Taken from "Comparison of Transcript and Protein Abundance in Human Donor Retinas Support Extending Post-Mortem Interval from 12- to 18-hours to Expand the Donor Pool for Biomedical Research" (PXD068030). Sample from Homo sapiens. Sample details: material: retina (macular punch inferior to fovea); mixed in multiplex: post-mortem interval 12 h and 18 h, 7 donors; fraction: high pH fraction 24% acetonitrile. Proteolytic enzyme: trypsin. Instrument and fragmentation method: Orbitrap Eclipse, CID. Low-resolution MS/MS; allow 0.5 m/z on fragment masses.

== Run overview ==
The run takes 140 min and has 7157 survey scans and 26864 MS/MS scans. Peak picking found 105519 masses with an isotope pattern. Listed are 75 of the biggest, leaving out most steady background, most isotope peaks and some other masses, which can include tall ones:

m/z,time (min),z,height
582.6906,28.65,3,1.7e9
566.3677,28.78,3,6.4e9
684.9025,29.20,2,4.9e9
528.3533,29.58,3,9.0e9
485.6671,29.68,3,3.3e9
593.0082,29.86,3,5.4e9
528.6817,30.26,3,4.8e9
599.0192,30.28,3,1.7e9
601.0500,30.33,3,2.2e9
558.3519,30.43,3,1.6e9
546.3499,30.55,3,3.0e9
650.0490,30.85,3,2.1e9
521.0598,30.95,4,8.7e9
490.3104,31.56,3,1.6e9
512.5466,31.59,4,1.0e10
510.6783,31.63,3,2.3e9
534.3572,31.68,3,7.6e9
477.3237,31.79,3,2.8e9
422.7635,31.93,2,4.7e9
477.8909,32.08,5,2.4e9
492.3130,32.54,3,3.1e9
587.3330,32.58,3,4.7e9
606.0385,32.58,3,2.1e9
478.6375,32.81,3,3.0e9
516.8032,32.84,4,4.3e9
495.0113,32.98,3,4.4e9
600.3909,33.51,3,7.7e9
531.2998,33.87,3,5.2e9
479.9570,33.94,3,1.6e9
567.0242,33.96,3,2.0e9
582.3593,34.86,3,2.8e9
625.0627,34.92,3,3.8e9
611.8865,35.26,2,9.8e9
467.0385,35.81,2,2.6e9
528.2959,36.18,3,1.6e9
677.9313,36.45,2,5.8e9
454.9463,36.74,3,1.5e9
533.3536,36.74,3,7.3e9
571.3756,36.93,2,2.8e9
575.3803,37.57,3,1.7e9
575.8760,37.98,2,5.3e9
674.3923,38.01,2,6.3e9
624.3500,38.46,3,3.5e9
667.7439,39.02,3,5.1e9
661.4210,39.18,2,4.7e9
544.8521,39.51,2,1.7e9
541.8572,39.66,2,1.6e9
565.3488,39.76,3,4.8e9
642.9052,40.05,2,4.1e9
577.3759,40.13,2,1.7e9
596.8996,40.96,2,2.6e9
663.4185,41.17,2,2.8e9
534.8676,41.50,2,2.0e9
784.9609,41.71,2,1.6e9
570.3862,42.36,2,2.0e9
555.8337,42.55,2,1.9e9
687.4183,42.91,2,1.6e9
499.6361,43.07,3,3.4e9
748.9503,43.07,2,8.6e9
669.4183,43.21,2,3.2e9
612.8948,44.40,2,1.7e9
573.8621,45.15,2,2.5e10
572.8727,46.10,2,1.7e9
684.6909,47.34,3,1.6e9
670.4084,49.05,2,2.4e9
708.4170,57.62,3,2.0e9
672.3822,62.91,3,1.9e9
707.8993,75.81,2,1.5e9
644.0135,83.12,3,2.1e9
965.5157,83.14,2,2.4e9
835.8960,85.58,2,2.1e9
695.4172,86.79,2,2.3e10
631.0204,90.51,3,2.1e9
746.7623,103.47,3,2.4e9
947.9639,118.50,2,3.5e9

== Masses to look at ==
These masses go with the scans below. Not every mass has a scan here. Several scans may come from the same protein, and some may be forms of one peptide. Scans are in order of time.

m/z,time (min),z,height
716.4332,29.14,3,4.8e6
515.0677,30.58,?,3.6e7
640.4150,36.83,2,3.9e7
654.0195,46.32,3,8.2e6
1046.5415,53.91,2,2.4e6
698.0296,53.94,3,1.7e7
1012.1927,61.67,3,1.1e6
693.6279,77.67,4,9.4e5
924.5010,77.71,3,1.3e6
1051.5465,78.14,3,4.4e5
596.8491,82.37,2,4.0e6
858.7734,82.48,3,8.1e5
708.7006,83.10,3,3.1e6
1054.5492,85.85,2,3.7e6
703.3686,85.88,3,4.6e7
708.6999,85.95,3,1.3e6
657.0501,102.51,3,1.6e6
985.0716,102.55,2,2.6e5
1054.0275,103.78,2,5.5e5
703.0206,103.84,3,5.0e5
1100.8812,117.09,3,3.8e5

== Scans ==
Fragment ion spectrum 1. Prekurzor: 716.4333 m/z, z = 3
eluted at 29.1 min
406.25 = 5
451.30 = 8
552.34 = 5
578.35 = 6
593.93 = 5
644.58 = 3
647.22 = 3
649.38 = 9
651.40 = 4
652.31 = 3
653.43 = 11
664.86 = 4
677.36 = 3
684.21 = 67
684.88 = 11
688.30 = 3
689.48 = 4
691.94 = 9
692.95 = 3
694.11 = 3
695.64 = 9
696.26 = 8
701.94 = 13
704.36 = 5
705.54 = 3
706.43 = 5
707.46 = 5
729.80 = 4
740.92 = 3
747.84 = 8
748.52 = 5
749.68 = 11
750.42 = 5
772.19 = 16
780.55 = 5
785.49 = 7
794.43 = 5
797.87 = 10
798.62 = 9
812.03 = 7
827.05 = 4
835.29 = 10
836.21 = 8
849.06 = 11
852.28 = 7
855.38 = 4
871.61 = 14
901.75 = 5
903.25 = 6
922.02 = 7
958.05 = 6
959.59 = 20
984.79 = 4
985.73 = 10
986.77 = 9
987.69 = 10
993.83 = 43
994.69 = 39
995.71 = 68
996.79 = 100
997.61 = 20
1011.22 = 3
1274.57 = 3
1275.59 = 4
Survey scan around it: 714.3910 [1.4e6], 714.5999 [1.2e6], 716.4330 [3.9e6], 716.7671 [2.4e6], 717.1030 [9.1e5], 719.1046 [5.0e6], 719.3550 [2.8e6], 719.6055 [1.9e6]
Assigned peaks:
| m/z | ion |
|---|---|
| 451.30 | y1 +K(tmtpro) |
| 552.34 | y2 +T |
| 653.43 | y3 +T |
| 644.58 | y6^2 +TTK(tmtpro) |
| 871.61 | y12^2 |
| 406.25 | b1 +(tmtpro)-T |
| 578.35 | b3 +AT |
| 649.38 | b4 +A |
| 706.43 | b5 +G |
| 747.84 | b10^2 |
| 849.06 | b12^2 +TT |
| 688.30 | b5-H2O |
Peptide candidates: {"(tmtpro)-TATAGPGTTK(tmtpro)TTK(tmtpro)": 0.90}
Protein: Microtubule-associated protein 1B (MAP1B, P46821)

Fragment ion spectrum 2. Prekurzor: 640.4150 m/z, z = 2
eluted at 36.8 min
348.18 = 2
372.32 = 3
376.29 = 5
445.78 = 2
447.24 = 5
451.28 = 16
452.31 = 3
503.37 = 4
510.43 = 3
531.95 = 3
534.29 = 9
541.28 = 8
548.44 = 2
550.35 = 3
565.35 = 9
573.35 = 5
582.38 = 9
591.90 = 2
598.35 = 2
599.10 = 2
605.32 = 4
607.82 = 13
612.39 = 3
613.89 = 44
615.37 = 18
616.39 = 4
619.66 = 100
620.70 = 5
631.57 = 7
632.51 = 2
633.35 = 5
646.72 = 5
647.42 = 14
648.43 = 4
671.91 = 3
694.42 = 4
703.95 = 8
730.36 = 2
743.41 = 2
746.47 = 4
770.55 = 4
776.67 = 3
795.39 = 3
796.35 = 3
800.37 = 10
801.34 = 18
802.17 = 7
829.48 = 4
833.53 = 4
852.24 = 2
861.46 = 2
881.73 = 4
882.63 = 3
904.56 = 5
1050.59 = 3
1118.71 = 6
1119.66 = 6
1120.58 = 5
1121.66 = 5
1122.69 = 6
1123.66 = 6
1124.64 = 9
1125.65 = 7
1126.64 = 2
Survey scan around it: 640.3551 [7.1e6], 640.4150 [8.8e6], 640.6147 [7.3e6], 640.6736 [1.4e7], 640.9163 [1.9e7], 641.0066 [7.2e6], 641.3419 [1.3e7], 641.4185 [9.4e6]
Assigned peaks:
| m/z | ion |
|---|---|
| 451.28 | y1 +K(tmtpro) |
| 550.35 | y2 +V |
| 647.42 | y3 +P |
| 746.47 | y4 +V |
| 833.53 | y5 +S |
| 904.56 | y6 +A |
| 376.29 | b1 +(tmtpro)-A |
| 447.24 | b2 +A |
| 534.29 | b3 +S |
| 633.35 | b4 +V |
| 730.36 | b5 +P |
| 829.48 | b6 +V |
| 615.37 | b4-H2O |
| 348.18 | a1 |
| 452.31 | y1 M+1 |
| 616.39 | b4-H2O M+1 |
| 648.43 | y3 M+1 |
Peptide candidates: {"(tmtpro)-AASVPVK(tmtpro)": 0.99}
Protein: Treacle protein (TCOF1, Q13428)

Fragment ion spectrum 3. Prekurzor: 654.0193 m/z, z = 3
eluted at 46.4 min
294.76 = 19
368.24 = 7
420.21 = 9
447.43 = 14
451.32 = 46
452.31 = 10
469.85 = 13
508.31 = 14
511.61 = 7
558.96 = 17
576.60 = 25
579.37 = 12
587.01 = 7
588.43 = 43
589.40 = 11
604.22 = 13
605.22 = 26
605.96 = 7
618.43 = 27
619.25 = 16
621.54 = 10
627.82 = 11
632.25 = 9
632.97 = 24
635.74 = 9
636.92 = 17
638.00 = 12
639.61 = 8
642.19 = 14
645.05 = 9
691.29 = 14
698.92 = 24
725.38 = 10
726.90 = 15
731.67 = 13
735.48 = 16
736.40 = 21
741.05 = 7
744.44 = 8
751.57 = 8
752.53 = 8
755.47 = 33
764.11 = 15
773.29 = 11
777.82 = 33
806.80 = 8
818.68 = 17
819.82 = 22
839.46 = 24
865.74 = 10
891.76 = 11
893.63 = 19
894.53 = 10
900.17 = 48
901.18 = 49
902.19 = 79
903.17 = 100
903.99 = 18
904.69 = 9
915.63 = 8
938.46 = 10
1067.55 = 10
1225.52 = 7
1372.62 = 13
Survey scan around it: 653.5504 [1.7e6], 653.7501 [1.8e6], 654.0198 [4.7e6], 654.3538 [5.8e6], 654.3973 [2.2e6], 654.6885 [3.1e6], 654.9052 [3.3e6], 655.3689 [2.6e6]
Assigned peaks:
| m/z | ion |
|---|---|
| 451.32 | y1 +K(tmtpro) |
| 588.43 | y2 +H |
| 294.76 | y2^2 |
| 735.48 | y3 +F |
| 368.24 | y3^2 |
| 893.63 | y5 +SA |
| 447.43 | y5^2 |
| 618.43 | y9^2 |
| 725.38 | b3 +(tmtpro)-YQE |
| 839.46 | b5 +GG |
| 938.46 | b6 +V |
| 469.85 | b6^2 |
| 1067.55 | b7 +E |
| 1225.52 | b9 +SA |
| 1372.62 | b10 +F |
| 755.47 | b11^2 +H |
| 579.37 | b2-NH3 |
| 452.31 | y1 M+1 |
| 589.40 | y2 M+1 |
| 894.53 | y5 M+1 |
Peptide candidates: {"(tmtpro)-YQEGGVESAFHK(tmtpro)": 0.99}
Protein: Macrophage-capping protein (CAPG, P40121)

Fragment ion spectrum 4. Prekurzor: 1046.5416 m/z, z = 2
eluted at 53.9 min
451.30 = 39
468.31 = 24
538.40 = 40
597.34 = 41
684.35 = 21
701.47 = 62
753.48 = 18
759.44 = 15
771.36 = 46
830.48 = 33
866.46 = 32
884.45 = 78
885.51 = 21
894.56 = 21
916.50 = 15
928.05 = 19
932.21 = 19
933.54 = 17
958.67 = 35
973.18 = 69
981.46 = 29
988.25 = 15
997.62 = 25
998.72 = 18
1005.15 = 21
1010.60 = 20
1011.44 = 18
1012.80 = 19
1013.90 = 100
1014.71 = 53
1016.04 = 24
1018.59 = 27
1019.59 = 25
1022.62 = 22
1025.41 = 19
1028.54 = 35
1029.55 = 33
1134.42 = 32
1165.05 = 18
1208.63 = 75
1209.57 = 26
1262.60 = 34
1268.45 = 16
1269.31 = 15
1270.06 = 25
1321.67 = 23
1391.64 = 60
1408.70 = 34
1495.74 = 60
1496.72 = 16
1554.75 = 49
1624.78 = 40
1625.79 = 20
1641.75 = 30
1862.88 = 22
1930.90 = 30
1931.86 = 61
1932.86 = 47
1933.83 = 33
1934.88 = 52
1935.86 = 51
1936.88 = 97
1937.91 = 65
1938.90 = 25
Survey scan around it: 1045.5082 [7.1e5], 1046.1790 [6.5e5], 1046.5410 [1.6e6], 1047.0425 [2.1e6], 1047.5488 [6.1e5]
Assigned peaks:
| m/z | ion |
|---|---|
| 451.30 | y1 +K(tmtpro) |
| 538.40 | y2 +S |
| 701.47 | y3 +Y |
| 830.48 | y4 +E |
| 958.67 | y5 +Q |
| 1208.63 | y7 +YS |
| 1321.67 | y8 +L |
| 1408.70 | y9 +S |
| 1495.74 | y10 +S |
| 1624.78 | y11 +E |
| 468.31 | b1 +(tmtpro)-Y |
| 597.34 | b2 +E |
| 684.35 | b3 +S |
| 771.36 | b4 +S |
| 884.45 | b5 +L |
| 1134.42 | b7 +YS |
| 1262.60 | b8 +Q |
| 1391.64 | b9 +E |
| 1554.75 | b10 +Y |
| 1641.75 | b11 +S |
| 753.48 | b4-H2O |
| 866.46 | b5-H2O |
| 885.51 | b5 M+1 |
| 1209.57 | y7 M+1 |
| 1496.72 | y10 M+1 |
| 1625.79 | y11 M+1 |
Peptide candidates: {"(tmtpro)-YESSLYSQEYSK(tmtpro)": 0.99}
Protein: Microtubule-associated protein 1B (MAP1B, P46821)

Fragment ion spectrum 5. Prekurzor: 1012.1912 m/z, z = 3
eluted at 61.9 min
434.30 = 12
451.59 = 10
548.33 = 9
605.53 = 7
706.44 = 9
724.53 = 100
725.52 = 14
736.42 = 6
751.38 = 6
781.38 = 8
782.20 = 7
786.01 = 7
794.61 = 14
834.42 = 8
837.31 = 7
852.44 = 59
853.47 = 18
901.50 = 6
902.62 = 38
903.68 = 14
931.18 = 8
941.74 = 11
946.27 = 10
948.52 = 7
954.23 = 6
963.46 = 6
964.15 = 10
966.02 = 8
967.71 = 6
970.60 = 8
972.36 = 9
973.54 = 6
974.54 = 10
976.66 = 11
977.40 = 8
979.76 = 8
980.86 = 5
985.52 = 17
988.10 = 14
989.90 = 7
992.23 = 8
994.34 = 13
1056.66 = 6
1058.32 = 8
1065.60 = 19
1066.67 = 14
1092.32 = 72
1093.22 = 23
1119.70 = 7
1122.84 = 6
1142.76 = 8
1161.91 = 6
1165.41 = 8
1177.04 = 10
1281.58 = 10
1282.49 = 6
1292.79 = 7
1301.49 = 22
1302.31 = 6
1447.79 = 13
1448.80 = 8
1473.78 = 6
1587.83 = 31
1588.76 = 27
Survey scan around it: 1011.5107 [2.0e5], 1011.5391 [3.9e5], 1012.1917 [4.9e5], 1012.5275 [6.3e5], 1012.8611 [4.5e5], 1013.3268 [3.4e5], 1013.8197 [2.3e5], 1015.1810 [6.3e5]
Assigned peaks:
| m/z | ion |
|---|---|
| 548.33 | y2 +PK(tmtpro) |
| 605.53 | y3 +G |
| 706.44 | y4 +T |
| 902.62 | y6 +PV |
| 1065.60 | y7 +Y |
| 1447.79 | y11 |
| 724.53 | y11^2 |
| 781.38 | y12^2 +N |
| 931.18 | y15^2 +GNQ |
| 1092.32 | y19^2 |
| 1142.76 | y20^2 +T |
| 1301.49 | y23^2 +PGY |
| 434.30 | b1 +(tmtpro)-E |
| 751.38 | b4 +PGY |
| 852.44 | b5 +T |
| 1473.78 | b12 |
| 1587.83 | b13 +N |
| 794.61 | b13^2 |
| 985.52 | b17^2 |
| 976.66 | b17-H2O^2 |
| 853.47 | b5 M+1 |
| 903.68 | y6 M+1 |
| 1066.67 | y7 M+1 |
| 1448.80 | y11 M+1 |
| 1588.76 | b13 M+1 |
Peptide candidates: {"(tmtpro)-EPGYTPPGAGNQNPPGMYPVTGPK(tmtpro)": 0.99}
Protein: Lipoma-preferred partner (LPP, Q93052)

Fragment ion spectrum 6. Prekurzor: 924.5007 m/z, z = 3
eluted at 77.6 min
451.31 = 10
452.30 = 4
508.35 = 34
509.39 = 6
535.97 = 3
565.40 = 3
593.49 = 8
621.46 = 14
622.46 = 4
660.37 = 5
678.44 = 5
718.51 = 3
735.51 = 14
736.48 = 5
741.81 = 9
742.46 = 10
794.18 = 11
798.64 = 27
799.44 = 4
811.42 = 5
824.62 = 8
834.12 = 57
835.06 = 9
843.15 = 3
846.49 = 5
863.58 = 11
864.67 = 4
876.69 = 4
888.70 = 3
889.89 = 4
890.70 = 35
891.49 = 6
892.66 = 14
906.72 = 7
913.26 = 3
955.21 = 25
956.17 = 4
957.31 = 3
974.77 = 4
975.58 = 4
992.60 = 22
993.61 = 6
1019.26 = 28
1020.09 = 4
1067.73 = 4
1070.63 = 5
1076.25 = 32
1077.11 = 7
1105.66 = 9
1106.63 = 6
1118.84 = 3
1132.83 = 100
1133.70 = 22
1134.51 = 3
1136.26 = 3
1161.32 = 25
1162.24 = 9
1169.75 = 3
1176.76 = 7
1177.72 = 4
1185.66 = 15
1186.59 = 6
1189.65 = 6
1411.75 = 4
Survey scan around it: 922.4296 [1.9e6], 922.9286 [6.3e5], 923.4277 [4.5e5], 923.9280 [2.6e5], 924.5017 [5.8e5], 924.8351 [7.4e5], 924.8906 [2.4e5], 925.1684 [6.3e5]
Assigned peaks:
| m/z | ion |
|---|---|
| 451.31 | y1 +K(tmtpro) |
| 508.35 | y2 +G |
| 621.46 | y3 +L |
| 735.51 | y4 +N |
| 863.58 | y5 +Q |
| 992.60 | y6 +E |
| 1105.66 | y7 +I |
| 1176.76 | y8 +A |
| 794.18 | y12^2 |
| 1070.63 | b7 |
| 535.97 | b7^2 |
| 1185.66 | b8 +D |
| 593.49 | b8^2 |
| 1411.75 | b10 +PE |
| 741.81 | b11^2 +A |
| 798.64 | b12^2 +L |
| 834.12 | b13^2 +A |
| 890.70 | b14^2 +I |
| 955.21 | b15^2 +E |
| 1019.26 | b16^2 +Q |
| 1076.25 | b17^2 +N |
| 1132.83 | b18^2 +L |
| 1161.32 | b19^2 +G |
| 718.51 | y4-NH3 |
| 846.49 | y5-NH3 |
| 975.58 | y6-NH3 |
| 452.30 | y1 M+1 |
| 509.39 | y2 M+1 |
| 622.46 | y3 M+1 |
| 864.67 | y5 M+1 |
| 993.61 | y6 M+1 |
| 1106.63 | y7 M+1 |
| 1177.72 | y8 M+1 |
| 1186.59 | b8 M+1 |
Peptide candidates: {"(tmtpro)-HPDVSMVDPEALAIEQNLGK(tmtpro)": 0.99}
Protein: Microtubule-associated protein 1B (MAP1B, P46821)

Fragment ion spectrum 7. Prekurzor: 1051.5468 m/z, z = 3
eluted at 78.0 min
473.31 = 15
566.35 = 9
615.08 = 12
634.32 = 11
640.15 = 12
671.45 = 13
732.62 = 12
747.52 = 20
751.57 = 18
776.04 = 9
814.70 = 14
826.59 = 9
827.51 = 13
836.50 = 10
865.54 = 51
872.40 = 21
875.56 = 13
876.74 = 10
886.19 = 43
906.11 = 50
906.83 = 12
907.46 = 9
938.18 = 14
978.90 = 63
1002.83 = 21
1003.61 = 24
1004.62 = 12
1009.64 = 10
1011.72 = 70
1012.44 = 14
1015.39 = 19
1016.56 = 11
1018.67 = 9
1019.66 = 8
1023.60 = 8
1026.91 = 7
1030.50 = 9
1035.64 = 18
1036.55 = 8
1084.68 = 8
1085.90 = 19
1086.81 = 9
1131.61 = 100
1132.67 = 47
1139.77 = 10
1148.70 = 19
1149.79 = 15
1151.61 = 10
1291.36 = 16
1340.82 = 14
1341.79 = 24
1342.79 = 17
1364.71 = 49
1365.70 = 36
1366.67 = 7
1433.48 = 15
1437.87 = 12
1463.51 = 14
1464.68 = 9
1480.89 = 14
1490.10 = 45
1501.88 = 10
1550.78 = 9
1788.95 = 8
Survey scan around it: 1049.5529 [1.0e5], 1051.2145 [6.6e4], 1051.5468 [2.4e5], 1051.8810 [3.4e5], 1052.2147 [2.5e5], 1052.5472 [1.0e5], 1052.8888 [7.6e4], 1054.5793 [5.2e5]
Assigned peaks:
| m/z | ion |
|---|---|
| 473.31 | y4 |
| 872.40 | y8 |
| 1035.64 | y9 +Y |
| 1148.70 | y10 +I |
| 1364.71 | y12 +N(deam)T |
| 732.62 | y13^2 +V |
| 1550.78 | y14 +S |
| 776.04 | y14^2 |
| 826.59 | y15^2 +T |
| 906.11 | y16^2 +C(cam) |
| 1011.72 | y18^2 +PL |
| 1139.77 | y20^2 +QQ |
| 634.32 | b3 +(tmtpro)-VTE |
| 747.52 | b4 +L |
| 875.56 | b5 +Q |
| 1003.61 | b6 +Q |
| 1131.61 | b7 +Q |
| 1341.79 | b9 +PL |
| 671.45 | b9^2 |
| 1501.88 | b10 +C(cam) |
| 751.57 | b10^2 |
| 1788.95 | b13 +TSV |
| 1291.36 | b20^2 |
| 1340.82 | b21^2 +V |
| 1433.48 | b23^2 +QG |
| 1490.10 | b24^2 +L |
| 836.50 | b12-H2O^2 |
| 886.19 | b13-H2O^2 |
| 1480.89 | b24-H2O^2 |
| 876.74 | b5 M+1 |
| 1004.62 | b6 M+1 |
| 1036.55 | y9 M+1 |
| 1132.67 | b7 M+1 |
| 1149.79 | y10 M+1 |
| 1342.79 | b9 M+1 |
| 1365.70 | y12 M+1 |
Peptide candidates: {"(tmtpro)-VTELQQQPLC(cam)TSVN(deam)TIYDNAVQGLR": 0.80, "(tmtpro)-VTELQQQPLC(cam)TSVNTIYDN(deam)AVQGLR": 0.10}
These differ only in where the modification sits.
Protein: Leucine-rich repeat-containing protein 59 (LRRC59, Q96AG4)

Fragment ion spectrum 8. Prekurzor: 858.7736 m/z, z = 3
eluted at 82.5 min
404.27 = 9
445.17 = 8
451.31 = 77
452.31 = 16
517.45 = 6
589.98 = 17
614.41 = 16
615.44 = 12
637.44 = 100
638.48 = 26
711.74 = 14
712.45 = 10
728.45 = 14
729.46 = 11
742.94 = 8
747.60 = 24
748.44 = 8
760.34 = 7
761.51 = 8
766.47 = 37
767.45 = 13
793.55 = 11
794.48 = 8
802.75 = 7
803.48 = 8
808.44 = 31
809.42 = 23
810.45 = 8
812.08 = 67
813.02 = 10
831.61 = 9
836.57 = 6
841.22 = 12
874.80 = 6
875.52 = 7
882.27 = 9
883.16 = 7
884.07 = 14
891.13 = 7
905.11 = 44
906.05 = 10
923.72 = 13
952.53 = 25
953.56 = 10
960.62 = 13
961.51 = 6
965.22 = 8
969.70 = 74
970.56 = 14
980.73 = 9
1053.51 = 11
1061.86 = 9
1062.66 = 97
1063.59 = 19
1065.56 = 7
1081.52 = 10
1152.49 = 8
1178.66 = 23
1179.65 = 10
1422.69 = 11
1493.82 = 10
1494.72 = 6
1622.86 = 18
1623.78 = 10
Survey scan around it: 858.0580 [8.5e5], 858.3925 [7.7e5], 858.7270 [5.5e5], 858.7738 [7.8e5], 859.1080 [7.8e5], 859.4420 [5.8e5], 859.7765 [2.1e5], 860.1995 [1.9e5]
Assigned peaks:
| m/z | ion |
|---|---|
| 451.31 | y1 +K(tmtpro) |
| 637.44 | y2 +W |
| 766.47 | y3 +E |
| 952.53 | y4 +W |
| 1081.52 | y5 +E |
| 1152.49 | y6 +A |
| 841.22 | y11^2 |
| 965.22 | y13^2 +M(ox)T |
| 404.27 | b1 +(tmtpro)-V |
| 517.45 | b2 +L |
| 793.55 | b4 +EM(ox) |
| 1065.56 | b7 +TGN |
| 1178.66 | b8 +I |
| 589.98 | b8^2 |
| 1422.69 | b10 +DE |
| 711.74 | b10^2 |
| 1493.82 | b11 +A |
| 747.60 | b11^2 |
| 1622.86 | b12 +E |
| 812.08 | b12^2 |
| 905.11 | b13^2 +W |
| 969.70 | b14^2 +E |
| 1062.66 | b15^2 +W |
| 960.62 | b14-H2O^2 |
| 1053.51 | b15-H2O^2 |
| 452.31 | y1 M+1 |
| 638.48 | y2 M+1 |
| 767.45 | y3 M+1 |
| 953.56 | y4 M+1 |
| 1179.65 | b8 M+1 |
| 1494.72 | b11 M+1 |
Peptide candidates: {"(tmtpro)-VLEM(ox)TGNIDEAEWEWK(tmtpro)": 0.99}
Protein: Cholinesterase (BCHE, P06276)

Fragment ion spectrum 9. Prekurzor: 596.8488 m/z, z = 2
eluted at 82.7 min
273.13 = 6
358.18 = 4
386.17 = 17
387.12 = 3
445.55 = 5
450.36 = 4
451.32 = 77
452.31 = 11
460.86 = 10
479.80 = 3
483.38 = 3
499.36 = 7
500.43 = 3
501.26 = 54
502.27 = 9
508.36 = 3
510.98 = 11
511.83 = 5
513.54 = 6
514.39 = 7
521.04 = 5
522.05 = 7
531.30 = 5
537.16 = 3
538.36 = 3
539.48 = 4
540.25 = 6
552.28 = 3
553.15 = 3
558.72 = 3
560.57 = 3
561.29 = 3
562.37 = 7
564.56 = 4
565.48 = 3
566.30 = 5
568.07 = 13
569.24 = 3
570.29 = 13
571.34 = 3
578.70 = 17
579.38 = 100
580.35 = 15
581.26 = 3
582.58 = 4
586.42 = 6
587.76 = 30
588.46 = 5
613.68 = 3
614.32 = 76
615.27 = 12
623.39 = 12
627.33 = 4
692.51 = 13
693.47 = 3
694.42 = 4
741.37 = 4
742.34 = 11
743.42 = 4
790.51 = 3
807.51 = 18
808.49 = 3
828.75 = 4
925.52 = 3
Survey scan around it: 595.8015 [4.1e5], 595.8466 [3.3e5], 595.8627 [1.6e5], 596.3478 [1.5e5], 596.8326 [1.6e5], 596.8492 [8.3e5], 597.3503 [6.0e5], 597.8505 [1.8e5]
Assigned peaks: none
Peptide candidates: not identified

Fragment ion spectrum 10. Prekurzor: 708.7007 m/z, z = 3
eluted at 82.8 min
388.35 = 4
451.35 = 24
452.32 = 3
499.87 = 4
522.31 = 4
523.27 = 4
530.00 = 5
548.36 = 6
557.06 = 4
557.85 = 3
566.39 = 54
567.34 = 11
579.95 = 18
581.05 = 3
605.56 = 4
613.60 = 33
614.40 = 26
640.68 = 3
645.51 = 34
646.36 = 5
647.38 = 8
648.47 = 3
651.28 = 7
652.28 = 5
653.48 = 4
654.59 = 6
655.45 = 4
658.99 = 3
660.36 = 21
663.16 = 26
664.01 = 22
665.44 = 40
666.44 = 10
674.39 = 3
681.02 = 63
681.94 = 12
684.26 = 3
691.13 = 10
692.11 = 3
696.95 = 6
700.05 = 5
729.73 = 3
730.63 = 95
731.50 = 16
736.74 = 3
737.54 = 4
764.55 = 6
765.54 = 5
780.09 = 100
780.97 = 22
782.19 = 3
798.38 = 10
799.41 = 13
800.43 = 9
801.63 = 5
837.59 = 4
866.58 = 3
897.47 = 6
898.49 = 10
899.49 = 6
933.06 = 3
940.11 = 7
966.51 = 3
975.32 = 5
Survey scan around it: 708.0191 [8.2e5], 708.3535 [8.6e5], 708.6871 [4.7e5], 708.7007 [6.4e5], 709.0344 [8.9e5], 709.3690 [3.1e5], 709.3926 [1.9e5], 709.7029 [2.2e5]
Assigned peaks:
| m/z | ion |
|---|---|
| 451.35 | y1 +K(tmtpro) |
| 566.39 | y2 +D |
| 665.44 | y3 +V |
| 764.55 | y4 +V |
| 966.51 | y6 +MA |
| 579.95 | b7^2 |
| 645.51 | b8^2 +M |
| 681.02 | b9^2 +A |
| 730.63 | b10^2 +V |
| 780.09 | b11^2 +V |
| 548.36 | y2-H2O |
| 567.34 | y2 M+1 |
| 666.44 | y3 M+1 |
Peptide candidates: {"(tmtpro)-M(ox)EAEDYVMAVVDK(tmtpro)": 0.99}
Protein: Microtubule-associated protein 1B (MAP1B, P46821)

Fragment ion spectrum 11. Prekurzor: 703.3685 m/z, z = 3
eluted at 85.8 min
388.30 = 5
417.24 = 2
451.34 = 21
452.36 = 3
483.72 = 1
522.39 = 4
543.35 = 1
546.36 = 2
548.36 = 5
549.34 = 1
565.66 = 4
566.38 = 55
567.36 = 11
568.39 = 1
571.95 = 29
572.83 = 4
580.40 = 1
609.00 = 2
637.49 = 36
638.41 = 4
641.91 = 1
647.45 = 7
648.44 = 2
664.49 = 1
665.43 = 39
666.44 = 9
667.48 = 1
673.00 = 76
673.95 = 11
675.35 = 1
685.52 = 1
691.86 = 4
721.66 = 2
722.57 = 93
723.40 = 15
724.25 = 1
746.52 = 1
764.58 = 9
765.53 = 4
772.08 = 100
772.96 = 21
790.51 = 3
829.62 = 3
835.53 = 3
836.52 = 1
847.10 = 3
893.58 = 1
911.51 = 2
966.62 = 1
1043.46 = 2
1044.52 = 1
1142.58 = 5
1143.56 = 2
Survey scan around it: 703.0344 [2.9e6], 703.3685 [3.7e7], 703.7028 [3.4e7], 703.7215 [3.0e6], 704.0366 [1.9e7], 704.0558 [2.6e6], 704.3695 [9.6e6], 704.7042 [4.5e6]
Relative to scan 10, this peptide measures about 16.00 Da lighter. Recurring here: that scan's y1, y2, y3, y4 and y6. Shifted by that mass, divided by the ion's charge: that scan's b7^2 to 571.95, b8^2 to 637.49, b10^2 to 722.57, b11^2 to 772.08.
Assigned peaks:
| m/z | ion |
|---|---|
| 451.34 | y1 +K(tmtpro) |
| 566.38 | y2 +D |
| 665.43 | y3 +V |
| 764.58 | y4 +V |
| 835.53 | y5 +A |
| 966.62 | y6 +M |
| 1043.46 | b6 |
| 522.39 | b6^2 |
| 1142.58 | b7 +V |
| 571.95 | b7^2 |
| 637.49 | b8^2 +M |
| 722.57 | b10^2 +AV |
| 772.08 | b11^2 +V |
| 829.62 | b12^2 +D |
| 647.45 | y3-H2O |
| 452.36 | y1 M+1 |
| 567.36 | y2 M+1 |
| 648.44 | y3-H2O M+1 |
| 666.44 | y3 M+1 |
| 836.52 | y5 M+1 |
| 1044.52 | b6 M+1 |
| 1143.56 | b7 M+1 |
Peptide candidates: {"(tmtpro)-MEAEDYVMAVVDK(tmtpro)": 0.99}
Protein: Microtubule-associated protein 1B (MAP1B, P46821)

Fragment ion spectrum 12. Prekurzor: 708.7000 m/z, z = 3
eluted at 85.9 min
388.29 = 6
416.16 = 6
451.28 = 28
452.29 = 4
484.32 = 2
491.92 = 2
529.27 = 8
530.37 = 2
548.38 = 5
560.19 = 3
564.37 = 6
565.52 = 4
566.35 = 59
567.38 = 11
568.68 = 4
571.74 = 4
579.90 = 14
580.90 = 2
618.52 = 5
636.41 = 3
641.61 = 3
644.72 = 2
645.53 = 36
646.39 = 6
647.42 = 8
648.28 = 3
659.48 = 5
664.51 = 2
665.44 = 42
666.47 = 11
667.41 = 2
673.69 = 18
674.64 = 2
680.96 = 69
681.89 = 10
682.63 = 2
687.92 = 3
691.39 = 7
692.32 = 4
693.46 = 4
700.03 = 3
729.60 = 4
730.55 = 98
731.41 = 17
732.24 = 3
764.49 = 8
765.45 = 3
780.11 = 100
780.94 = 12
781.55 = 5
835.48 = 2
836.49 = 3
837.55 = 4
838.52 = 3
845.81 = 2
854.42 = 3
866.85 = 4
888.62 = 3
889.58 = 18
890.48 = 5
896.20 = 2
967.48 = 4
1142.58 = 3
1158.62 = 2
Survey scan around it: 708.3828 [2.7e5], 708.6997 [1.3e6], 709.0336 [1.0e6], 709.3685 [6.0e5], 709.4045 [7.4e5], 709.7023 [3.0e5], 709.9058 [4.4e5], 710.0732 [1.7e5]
Same precursor as scan 10, but 3 min later. Recurring here: that scan's b8^2, b9^2, b10^2, b11^2, y1, y2, y3 and y4.
Assigned peaks:
| m/z | ion |
|---|---|
| 451.28 | y1 +K(tmtpro) |
| 566.35 | y2 +D |
| 665.44 | y3 +V |
| 764.49 | y4 +V |
| 835.48 | y5 +A |
| 1158.62 | b7 |
| 579.90 | b7^2 |
| 645.53 | b8^2 +M |
| 680.96 | b9^2 +A |
| 730.55 | b10^2 +V |
| 780.11 | b11^2 +V |
| 548.38 | y2-H2O |
| 647.42 | y3-H2O |
| 567.38 | y2 M+1 |
| 648.28 | y3-H2O M+1 |
| 666.47 | y3 M+1 |
| 765.45 | y4 M+1 |
Peptide candidates: {"(tmtpro)-M(ox)EAEDYVMAVVDK(tmtpro)": 0.90, "(tmtpro)-MEAEDYVM(ox)AVVDK(tmtpro)": 0.10}
These differ only in where the modification sits.
Protein: Microtubule-associated protein 1B (MAP1B, P46821)

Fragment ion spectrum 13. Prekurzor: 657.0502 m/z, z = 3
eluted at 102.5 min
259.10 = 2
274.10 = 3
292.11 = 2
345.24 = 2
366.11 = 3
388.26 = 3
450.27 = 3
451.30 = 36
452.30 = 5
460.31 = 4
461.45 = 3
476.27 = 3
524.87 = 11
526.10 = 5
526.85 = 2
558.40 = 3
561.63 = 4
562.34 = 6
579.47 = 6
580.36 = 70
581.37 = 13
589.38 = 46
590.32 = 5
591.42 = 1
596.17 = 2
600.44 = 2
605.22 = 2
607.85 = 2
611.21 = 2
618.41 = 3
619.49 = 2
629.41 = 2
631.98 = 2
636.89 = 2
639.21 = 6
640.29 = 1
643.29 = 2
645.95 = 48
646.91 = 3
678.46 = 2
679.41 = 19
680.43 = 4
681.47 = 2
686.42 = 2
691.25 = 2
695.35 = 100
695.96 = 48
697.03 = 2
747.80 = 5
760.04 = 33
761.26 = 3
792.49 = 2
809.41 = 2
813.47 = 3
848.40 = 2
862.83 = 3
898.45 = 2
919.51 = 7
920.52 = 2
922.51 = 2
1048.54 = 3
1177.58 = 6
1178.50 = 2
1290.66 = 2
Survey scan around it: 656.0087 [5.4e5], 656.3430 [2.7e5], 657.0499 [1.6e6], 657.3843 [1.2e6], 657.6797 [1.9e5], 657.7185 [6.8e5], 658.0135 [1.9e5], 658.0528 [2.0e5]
Assigned peaks:
| m/z | ion |
|---|---|
| 451.30 | y1 +K(tmtpro) |
| 580.36 | y2 +E |
| 679.41 | y3 +V |
| 618.41 | b3 +(tmtpro)-SLL |
| 919.51 | b6 +SDV |
| 460.31 | b6^2 |
| 1048.54 | b7 +E |
| 524.87 | b7^2 |
| 1177.58 | b8 +E |
| 589.38 | b8^2 |
| 1290.66 | b9 +L |
| 645.95 | b9^2 |
| 695.35 | b10^2 +V |
| 760.04 | b11^2 +E |
| 562.34 | y2-H2O |
| 600.44 | b3-H2O |
| 452.30 | y1 M+1 |
| 581.37 | y2 M+1 |
| 680.43 | y3 M+1 |
| 920.52 | b6 M+1 |
| 1178.50 | b8 M+1 |
Peptide candidates: {"(tmtpro)-SLLSDVEELVEK(tmtpro)": 0.99}
Protein: Laminin subunit alpha-4 (LAMA4, Q16363)

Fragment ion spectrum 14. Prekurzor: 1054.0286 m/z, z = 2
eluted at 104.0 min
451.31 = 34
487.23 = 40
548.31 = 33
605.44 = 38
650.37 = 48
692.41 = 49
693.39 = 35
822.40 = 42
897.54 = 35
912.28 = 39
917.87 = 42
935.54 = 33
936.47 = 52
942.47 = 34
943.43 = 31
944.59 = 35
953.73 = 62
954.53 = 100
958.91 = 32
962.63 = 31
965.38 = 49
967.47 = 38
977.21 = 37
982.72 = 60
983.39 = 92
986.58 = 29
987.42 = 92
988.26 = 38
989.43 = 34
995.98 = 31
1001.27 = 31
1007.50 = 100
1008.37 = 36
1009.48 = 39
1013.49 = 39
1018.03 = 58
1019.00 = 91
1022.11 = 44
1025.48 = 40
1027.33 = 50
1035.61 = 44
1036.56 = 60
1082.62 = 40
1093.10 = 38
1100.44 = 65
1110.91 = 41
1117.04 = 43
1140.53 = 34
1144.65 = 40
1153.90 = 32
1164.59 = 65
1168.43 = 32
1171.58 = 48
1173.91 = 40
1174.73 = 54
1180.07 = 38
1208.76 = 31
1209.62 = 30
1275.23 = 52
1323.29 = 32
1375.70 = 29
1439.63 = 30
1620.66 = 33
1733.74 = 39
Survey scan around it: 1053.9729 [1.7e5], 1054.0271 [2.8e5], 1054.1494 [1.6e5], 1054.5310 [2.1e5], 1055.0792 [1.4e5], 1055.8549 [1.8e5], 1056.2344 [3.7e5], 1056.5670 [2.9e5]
Assigned peaks:
| m/z | ion |
|---|---|
| 487.23 | y4 |
| 650.37 | y5 +Y |
| 822.40 | y7 +TA |
| 936.47 | y8 +N |
| 1007.50 | y9 +A |
| 987.42 | b9 |
| 1100.44 | b10 +I |
| 1171.58 | b11 +A |
| 1620.66 | b15 |
| 1733.74 | b16 +L |
| 1439.63 | b14-H2O |
| 988.26 | b9 M+1 |
| 1008.37 | y9 M+1 |
Peptide candidates: {"(ac)-VDM(ox)GALDNLIANTAYLQAR": 0.90}
Protein: Rhodopsin kinase GRK7 (GRK7, Q8WTQ7)

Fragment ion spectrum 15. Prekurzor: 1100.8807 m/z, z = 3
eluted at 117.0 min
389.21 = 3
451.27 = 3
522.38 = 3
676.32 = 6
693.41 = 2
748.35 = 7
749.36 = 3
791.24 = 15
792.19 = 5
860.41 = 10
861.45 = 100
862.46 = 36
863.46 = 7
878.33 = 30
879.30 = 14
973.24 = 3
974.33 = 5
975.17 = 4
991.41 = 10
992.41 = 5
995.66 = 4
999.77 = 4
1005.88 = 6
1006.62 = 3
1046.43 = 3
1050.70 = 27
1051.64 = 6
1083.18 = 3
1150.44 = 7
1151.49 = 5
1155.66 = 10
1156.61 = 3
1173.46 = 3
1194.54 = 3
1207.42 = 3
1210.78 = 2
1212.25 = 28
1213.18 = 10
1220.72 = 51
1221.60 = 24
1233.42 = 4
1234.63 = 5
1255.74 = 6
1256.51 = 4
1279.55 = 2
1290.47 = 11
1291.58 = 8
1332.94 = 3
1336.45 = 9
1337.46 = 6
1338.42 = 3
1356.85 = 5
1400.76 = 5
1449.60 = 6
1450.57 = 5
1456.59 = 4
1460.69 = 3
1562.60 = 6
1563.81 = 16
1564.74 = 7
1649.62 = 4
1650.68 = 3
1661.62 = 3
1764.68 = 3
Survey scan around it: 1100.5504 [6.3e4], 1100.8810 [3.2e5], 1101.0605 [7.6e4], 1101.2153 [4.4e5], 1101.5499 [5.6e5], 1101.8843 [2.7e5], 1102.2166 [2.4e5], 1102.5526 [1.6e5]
Assigned peaks:
| m/z | ion |
|---|---|
| 389.21 | y3 +DVR |
| 676.32 | y6 +SEA |
| 791.24 | y7 +D |
| 878.33 | y8 +S |
| 991.41 | y9 +I |
| 1233.42 | y11 +EL |
| 1290.47 | y12 +G |
| 1220.72 | y22^2 |
| 748.35 | b4 |
| 861.45 | b5 +I |
| 1005.88 | b15^2 |
| 1155.66 | b18^2 +GEL |
| 1212.25 | b19^2 +I |
| 1255.74 | b20^2 +S |
| 1356.85 | b22^2 +DS |
| 1456.59 | b24^2 +EA |
| 1563.81 | b26^2 +DV |
| 860.41 | y8-H2O |
| 749.36 | b4 M+1 |
| 792.19 | y7 M+1 |
| 862.46 | b5 M+1 |
| 879.30 | y8 M+1 |
| 992.41 | y9 M+1 |
| 1291.58 | y12 M+1 |
Peptide candidates: {"(tmtpro)-SLQDIPPGTFVC(cam)EYVGELISDSEADVR": 0.90}
Protein: Histone-lysine N-methyltransferase EHMT1 (EHMT1, Q9H9B1)

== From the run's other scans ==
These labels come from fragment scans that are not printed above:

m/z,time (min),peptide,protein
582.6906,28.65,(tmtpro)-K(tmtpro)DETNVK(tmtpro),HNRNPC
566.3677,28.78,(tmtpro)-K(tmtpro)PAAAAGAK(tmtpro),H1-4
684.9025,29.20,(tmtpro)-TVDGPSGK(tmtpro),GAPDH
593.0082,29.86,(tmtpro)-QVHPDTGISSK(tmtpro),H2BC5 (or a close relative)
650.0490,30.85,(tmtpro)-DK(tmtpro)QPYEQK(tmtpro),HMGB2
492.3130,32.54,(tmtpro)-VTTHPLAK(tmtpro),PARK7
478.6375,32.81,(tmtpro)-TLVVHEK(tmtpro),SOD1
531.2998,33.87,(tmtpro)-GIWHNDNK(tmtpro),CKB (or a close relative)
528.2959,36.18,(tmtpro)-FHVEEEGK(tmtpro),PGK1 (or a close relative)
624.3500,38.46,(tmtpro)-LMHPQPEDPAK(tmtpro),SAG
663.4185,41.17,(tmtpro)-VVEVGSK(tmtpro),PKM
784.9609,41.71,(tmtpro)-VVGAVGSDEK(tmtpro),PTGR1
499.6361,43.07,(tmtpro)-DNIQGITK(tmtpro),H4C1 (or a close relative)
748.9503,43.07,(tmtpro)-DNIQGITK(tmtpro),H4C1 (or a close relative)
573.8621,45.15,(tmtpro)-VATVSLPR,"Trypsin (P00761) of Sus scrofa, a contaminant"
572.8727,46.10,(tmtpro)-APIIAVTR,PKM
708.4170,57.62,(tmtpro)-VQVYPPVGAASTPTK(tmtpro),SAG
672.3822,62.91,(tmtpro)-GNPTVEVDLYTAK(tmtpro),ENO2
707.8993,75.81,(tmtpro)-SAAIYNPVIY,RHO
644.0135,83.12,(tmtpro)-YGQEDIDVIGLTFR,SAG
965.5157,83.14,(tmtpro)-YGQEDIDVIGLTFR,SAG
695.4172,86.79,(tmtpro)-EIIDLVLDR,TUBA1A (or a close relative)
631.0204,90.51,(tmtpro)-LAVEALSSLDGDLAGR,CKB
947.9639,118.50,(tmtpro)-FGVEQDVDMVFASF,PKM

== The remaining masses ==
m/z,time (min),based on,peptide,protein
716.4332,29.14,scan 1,(tmtpro)-TATAGPGTTK(tmtpro)TTK(tmtpro),MAP1B
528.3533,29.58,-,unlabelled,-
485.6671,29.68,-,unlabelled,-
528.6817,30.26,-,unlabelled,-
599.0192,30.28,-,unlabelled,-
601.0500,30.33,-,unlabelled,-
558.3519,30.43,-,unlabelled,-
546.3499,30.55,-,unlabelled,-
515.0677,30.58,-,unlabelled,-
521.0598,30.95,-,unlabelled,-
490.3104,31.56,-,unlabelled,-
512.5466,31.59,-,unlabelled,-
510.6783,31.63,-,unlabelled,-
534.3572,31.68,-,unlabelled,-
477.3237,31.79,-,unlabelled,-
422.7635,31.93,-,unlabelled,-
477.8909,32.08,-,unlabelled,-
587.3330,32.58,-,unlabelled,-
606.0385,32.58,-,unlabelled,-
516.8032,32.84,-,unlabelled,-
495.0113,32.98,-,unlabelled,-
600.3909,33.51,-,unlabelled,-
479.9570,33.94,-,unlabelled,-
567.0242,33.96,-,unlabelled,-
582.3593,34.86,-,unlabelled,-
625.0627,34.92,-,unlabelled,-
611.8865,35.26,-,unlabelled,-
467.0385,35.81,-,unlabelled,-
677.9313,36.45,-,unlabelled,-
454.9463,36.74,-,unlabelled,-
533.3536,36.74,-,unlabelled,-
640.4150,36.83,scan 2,(tmtpro)-AASVPVK(tmtpro),TCOF1
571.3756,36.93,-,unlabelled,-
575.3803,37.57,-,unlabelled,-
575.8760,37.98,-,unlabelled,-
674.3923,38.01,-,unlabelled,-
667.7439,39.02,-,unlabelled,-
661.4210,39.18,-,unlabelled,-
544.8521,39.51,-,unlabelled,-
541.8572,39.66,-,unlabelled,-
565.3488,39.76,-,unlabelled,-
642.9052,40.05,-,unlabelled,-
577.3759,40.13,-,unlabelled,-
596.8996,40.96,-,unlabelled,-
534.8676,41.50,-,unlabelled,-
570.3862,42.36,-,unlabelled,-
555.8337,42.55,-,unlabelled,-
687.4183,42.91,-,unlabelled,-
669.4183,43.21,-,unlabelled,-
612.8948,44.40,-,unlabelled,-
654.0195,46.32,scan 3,(tmtpro)-YQEGGVESAFHK(tmtpro),CAPG
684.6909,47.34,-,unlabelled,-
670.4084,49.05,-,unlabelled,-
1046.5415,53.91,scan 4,(tmtpro)-YESSLYSQEYSK(tmtpro),MAP1B
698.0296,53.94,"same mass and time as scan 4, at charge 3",(tmtpro)-YESSLYSQEYSK(tmtpro),MAP1B
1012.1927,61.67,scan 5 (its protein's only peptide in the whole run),(tmtpro)-EPGYTPPGAGNQNPPGMYPVTGPK(tmtpro),LPP (rests on one peptide)
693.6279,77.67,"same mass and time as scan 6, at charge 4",(tmtpro)-HPDVSMVDPEALAIEQNLGK(tmtpro),MAP1B
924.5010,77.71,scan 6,(tmtpro)-HPDVSMVDPEALAIEQNLGK(tmtpro),MAP1B
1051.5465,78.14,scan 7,(tmtpro)-VTELQQQPLC(cam)TSVN(deam)TIYDNAVQGLR (site uncertain),LRRC59
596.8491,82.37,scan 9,unlabelled,-
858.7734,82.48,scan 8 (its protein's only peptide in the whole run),(tmtpro)-VLEM(ox)TGNIDEAEWEWK(tmtpro),BCHE (rests on one peptide)
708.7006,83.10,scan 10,(tmtpro)-M(ox)EAEDYVMAVVDK(tmtpro),MAP1B
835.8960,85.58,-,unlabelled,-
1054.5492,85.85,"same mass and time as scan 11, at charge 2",(tmtpro)-MEAEDYVMAVVDK(tmtpro),MAP1B
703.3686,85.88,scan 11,(tmtpro)-MEAEDYVMAVVDK(tmtpro),MAP1B
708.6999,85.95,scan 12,(tmtpro)-M(ox)EAEDYVMAVVDK(tmtpro) (site uncertain),MAP1B
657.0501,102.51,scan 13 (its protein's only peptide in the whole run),(tmtpro)-SLLSDVEELVEK(tmtpro),LAMA4 (rests on one peptide)
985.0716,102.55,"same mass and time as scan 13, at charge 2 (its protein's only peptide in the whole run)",(tmtpro)-SLLSDVEELVEK(tmtpro),LAMA4 (rests on one peptide)
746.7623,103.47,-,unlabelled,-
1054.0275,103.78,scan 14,(ac)-VDM(ox)GALDNLIANTAYLQAR,GRK7
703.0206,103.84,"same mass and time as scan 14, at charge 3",(ac)-VDM(ox)GALDNLIANTAYLQAR,GRK7
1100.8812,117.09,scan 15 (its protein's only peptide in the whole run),(tmtpro)-SLQDIPPGTFVC(cam)EYVGELISDSEADVR,EHMT1 (rests on one peptide)

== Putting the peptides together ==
- Scans 1, 4, 6, 10, 11 and 12: 4 peptides of Microtubule-associated protein 1B (MAP1B, P46821). These scans cover residues 1039-1051, 1165-1176, 2214-2233 and 2334-2346 of its 2468 residues.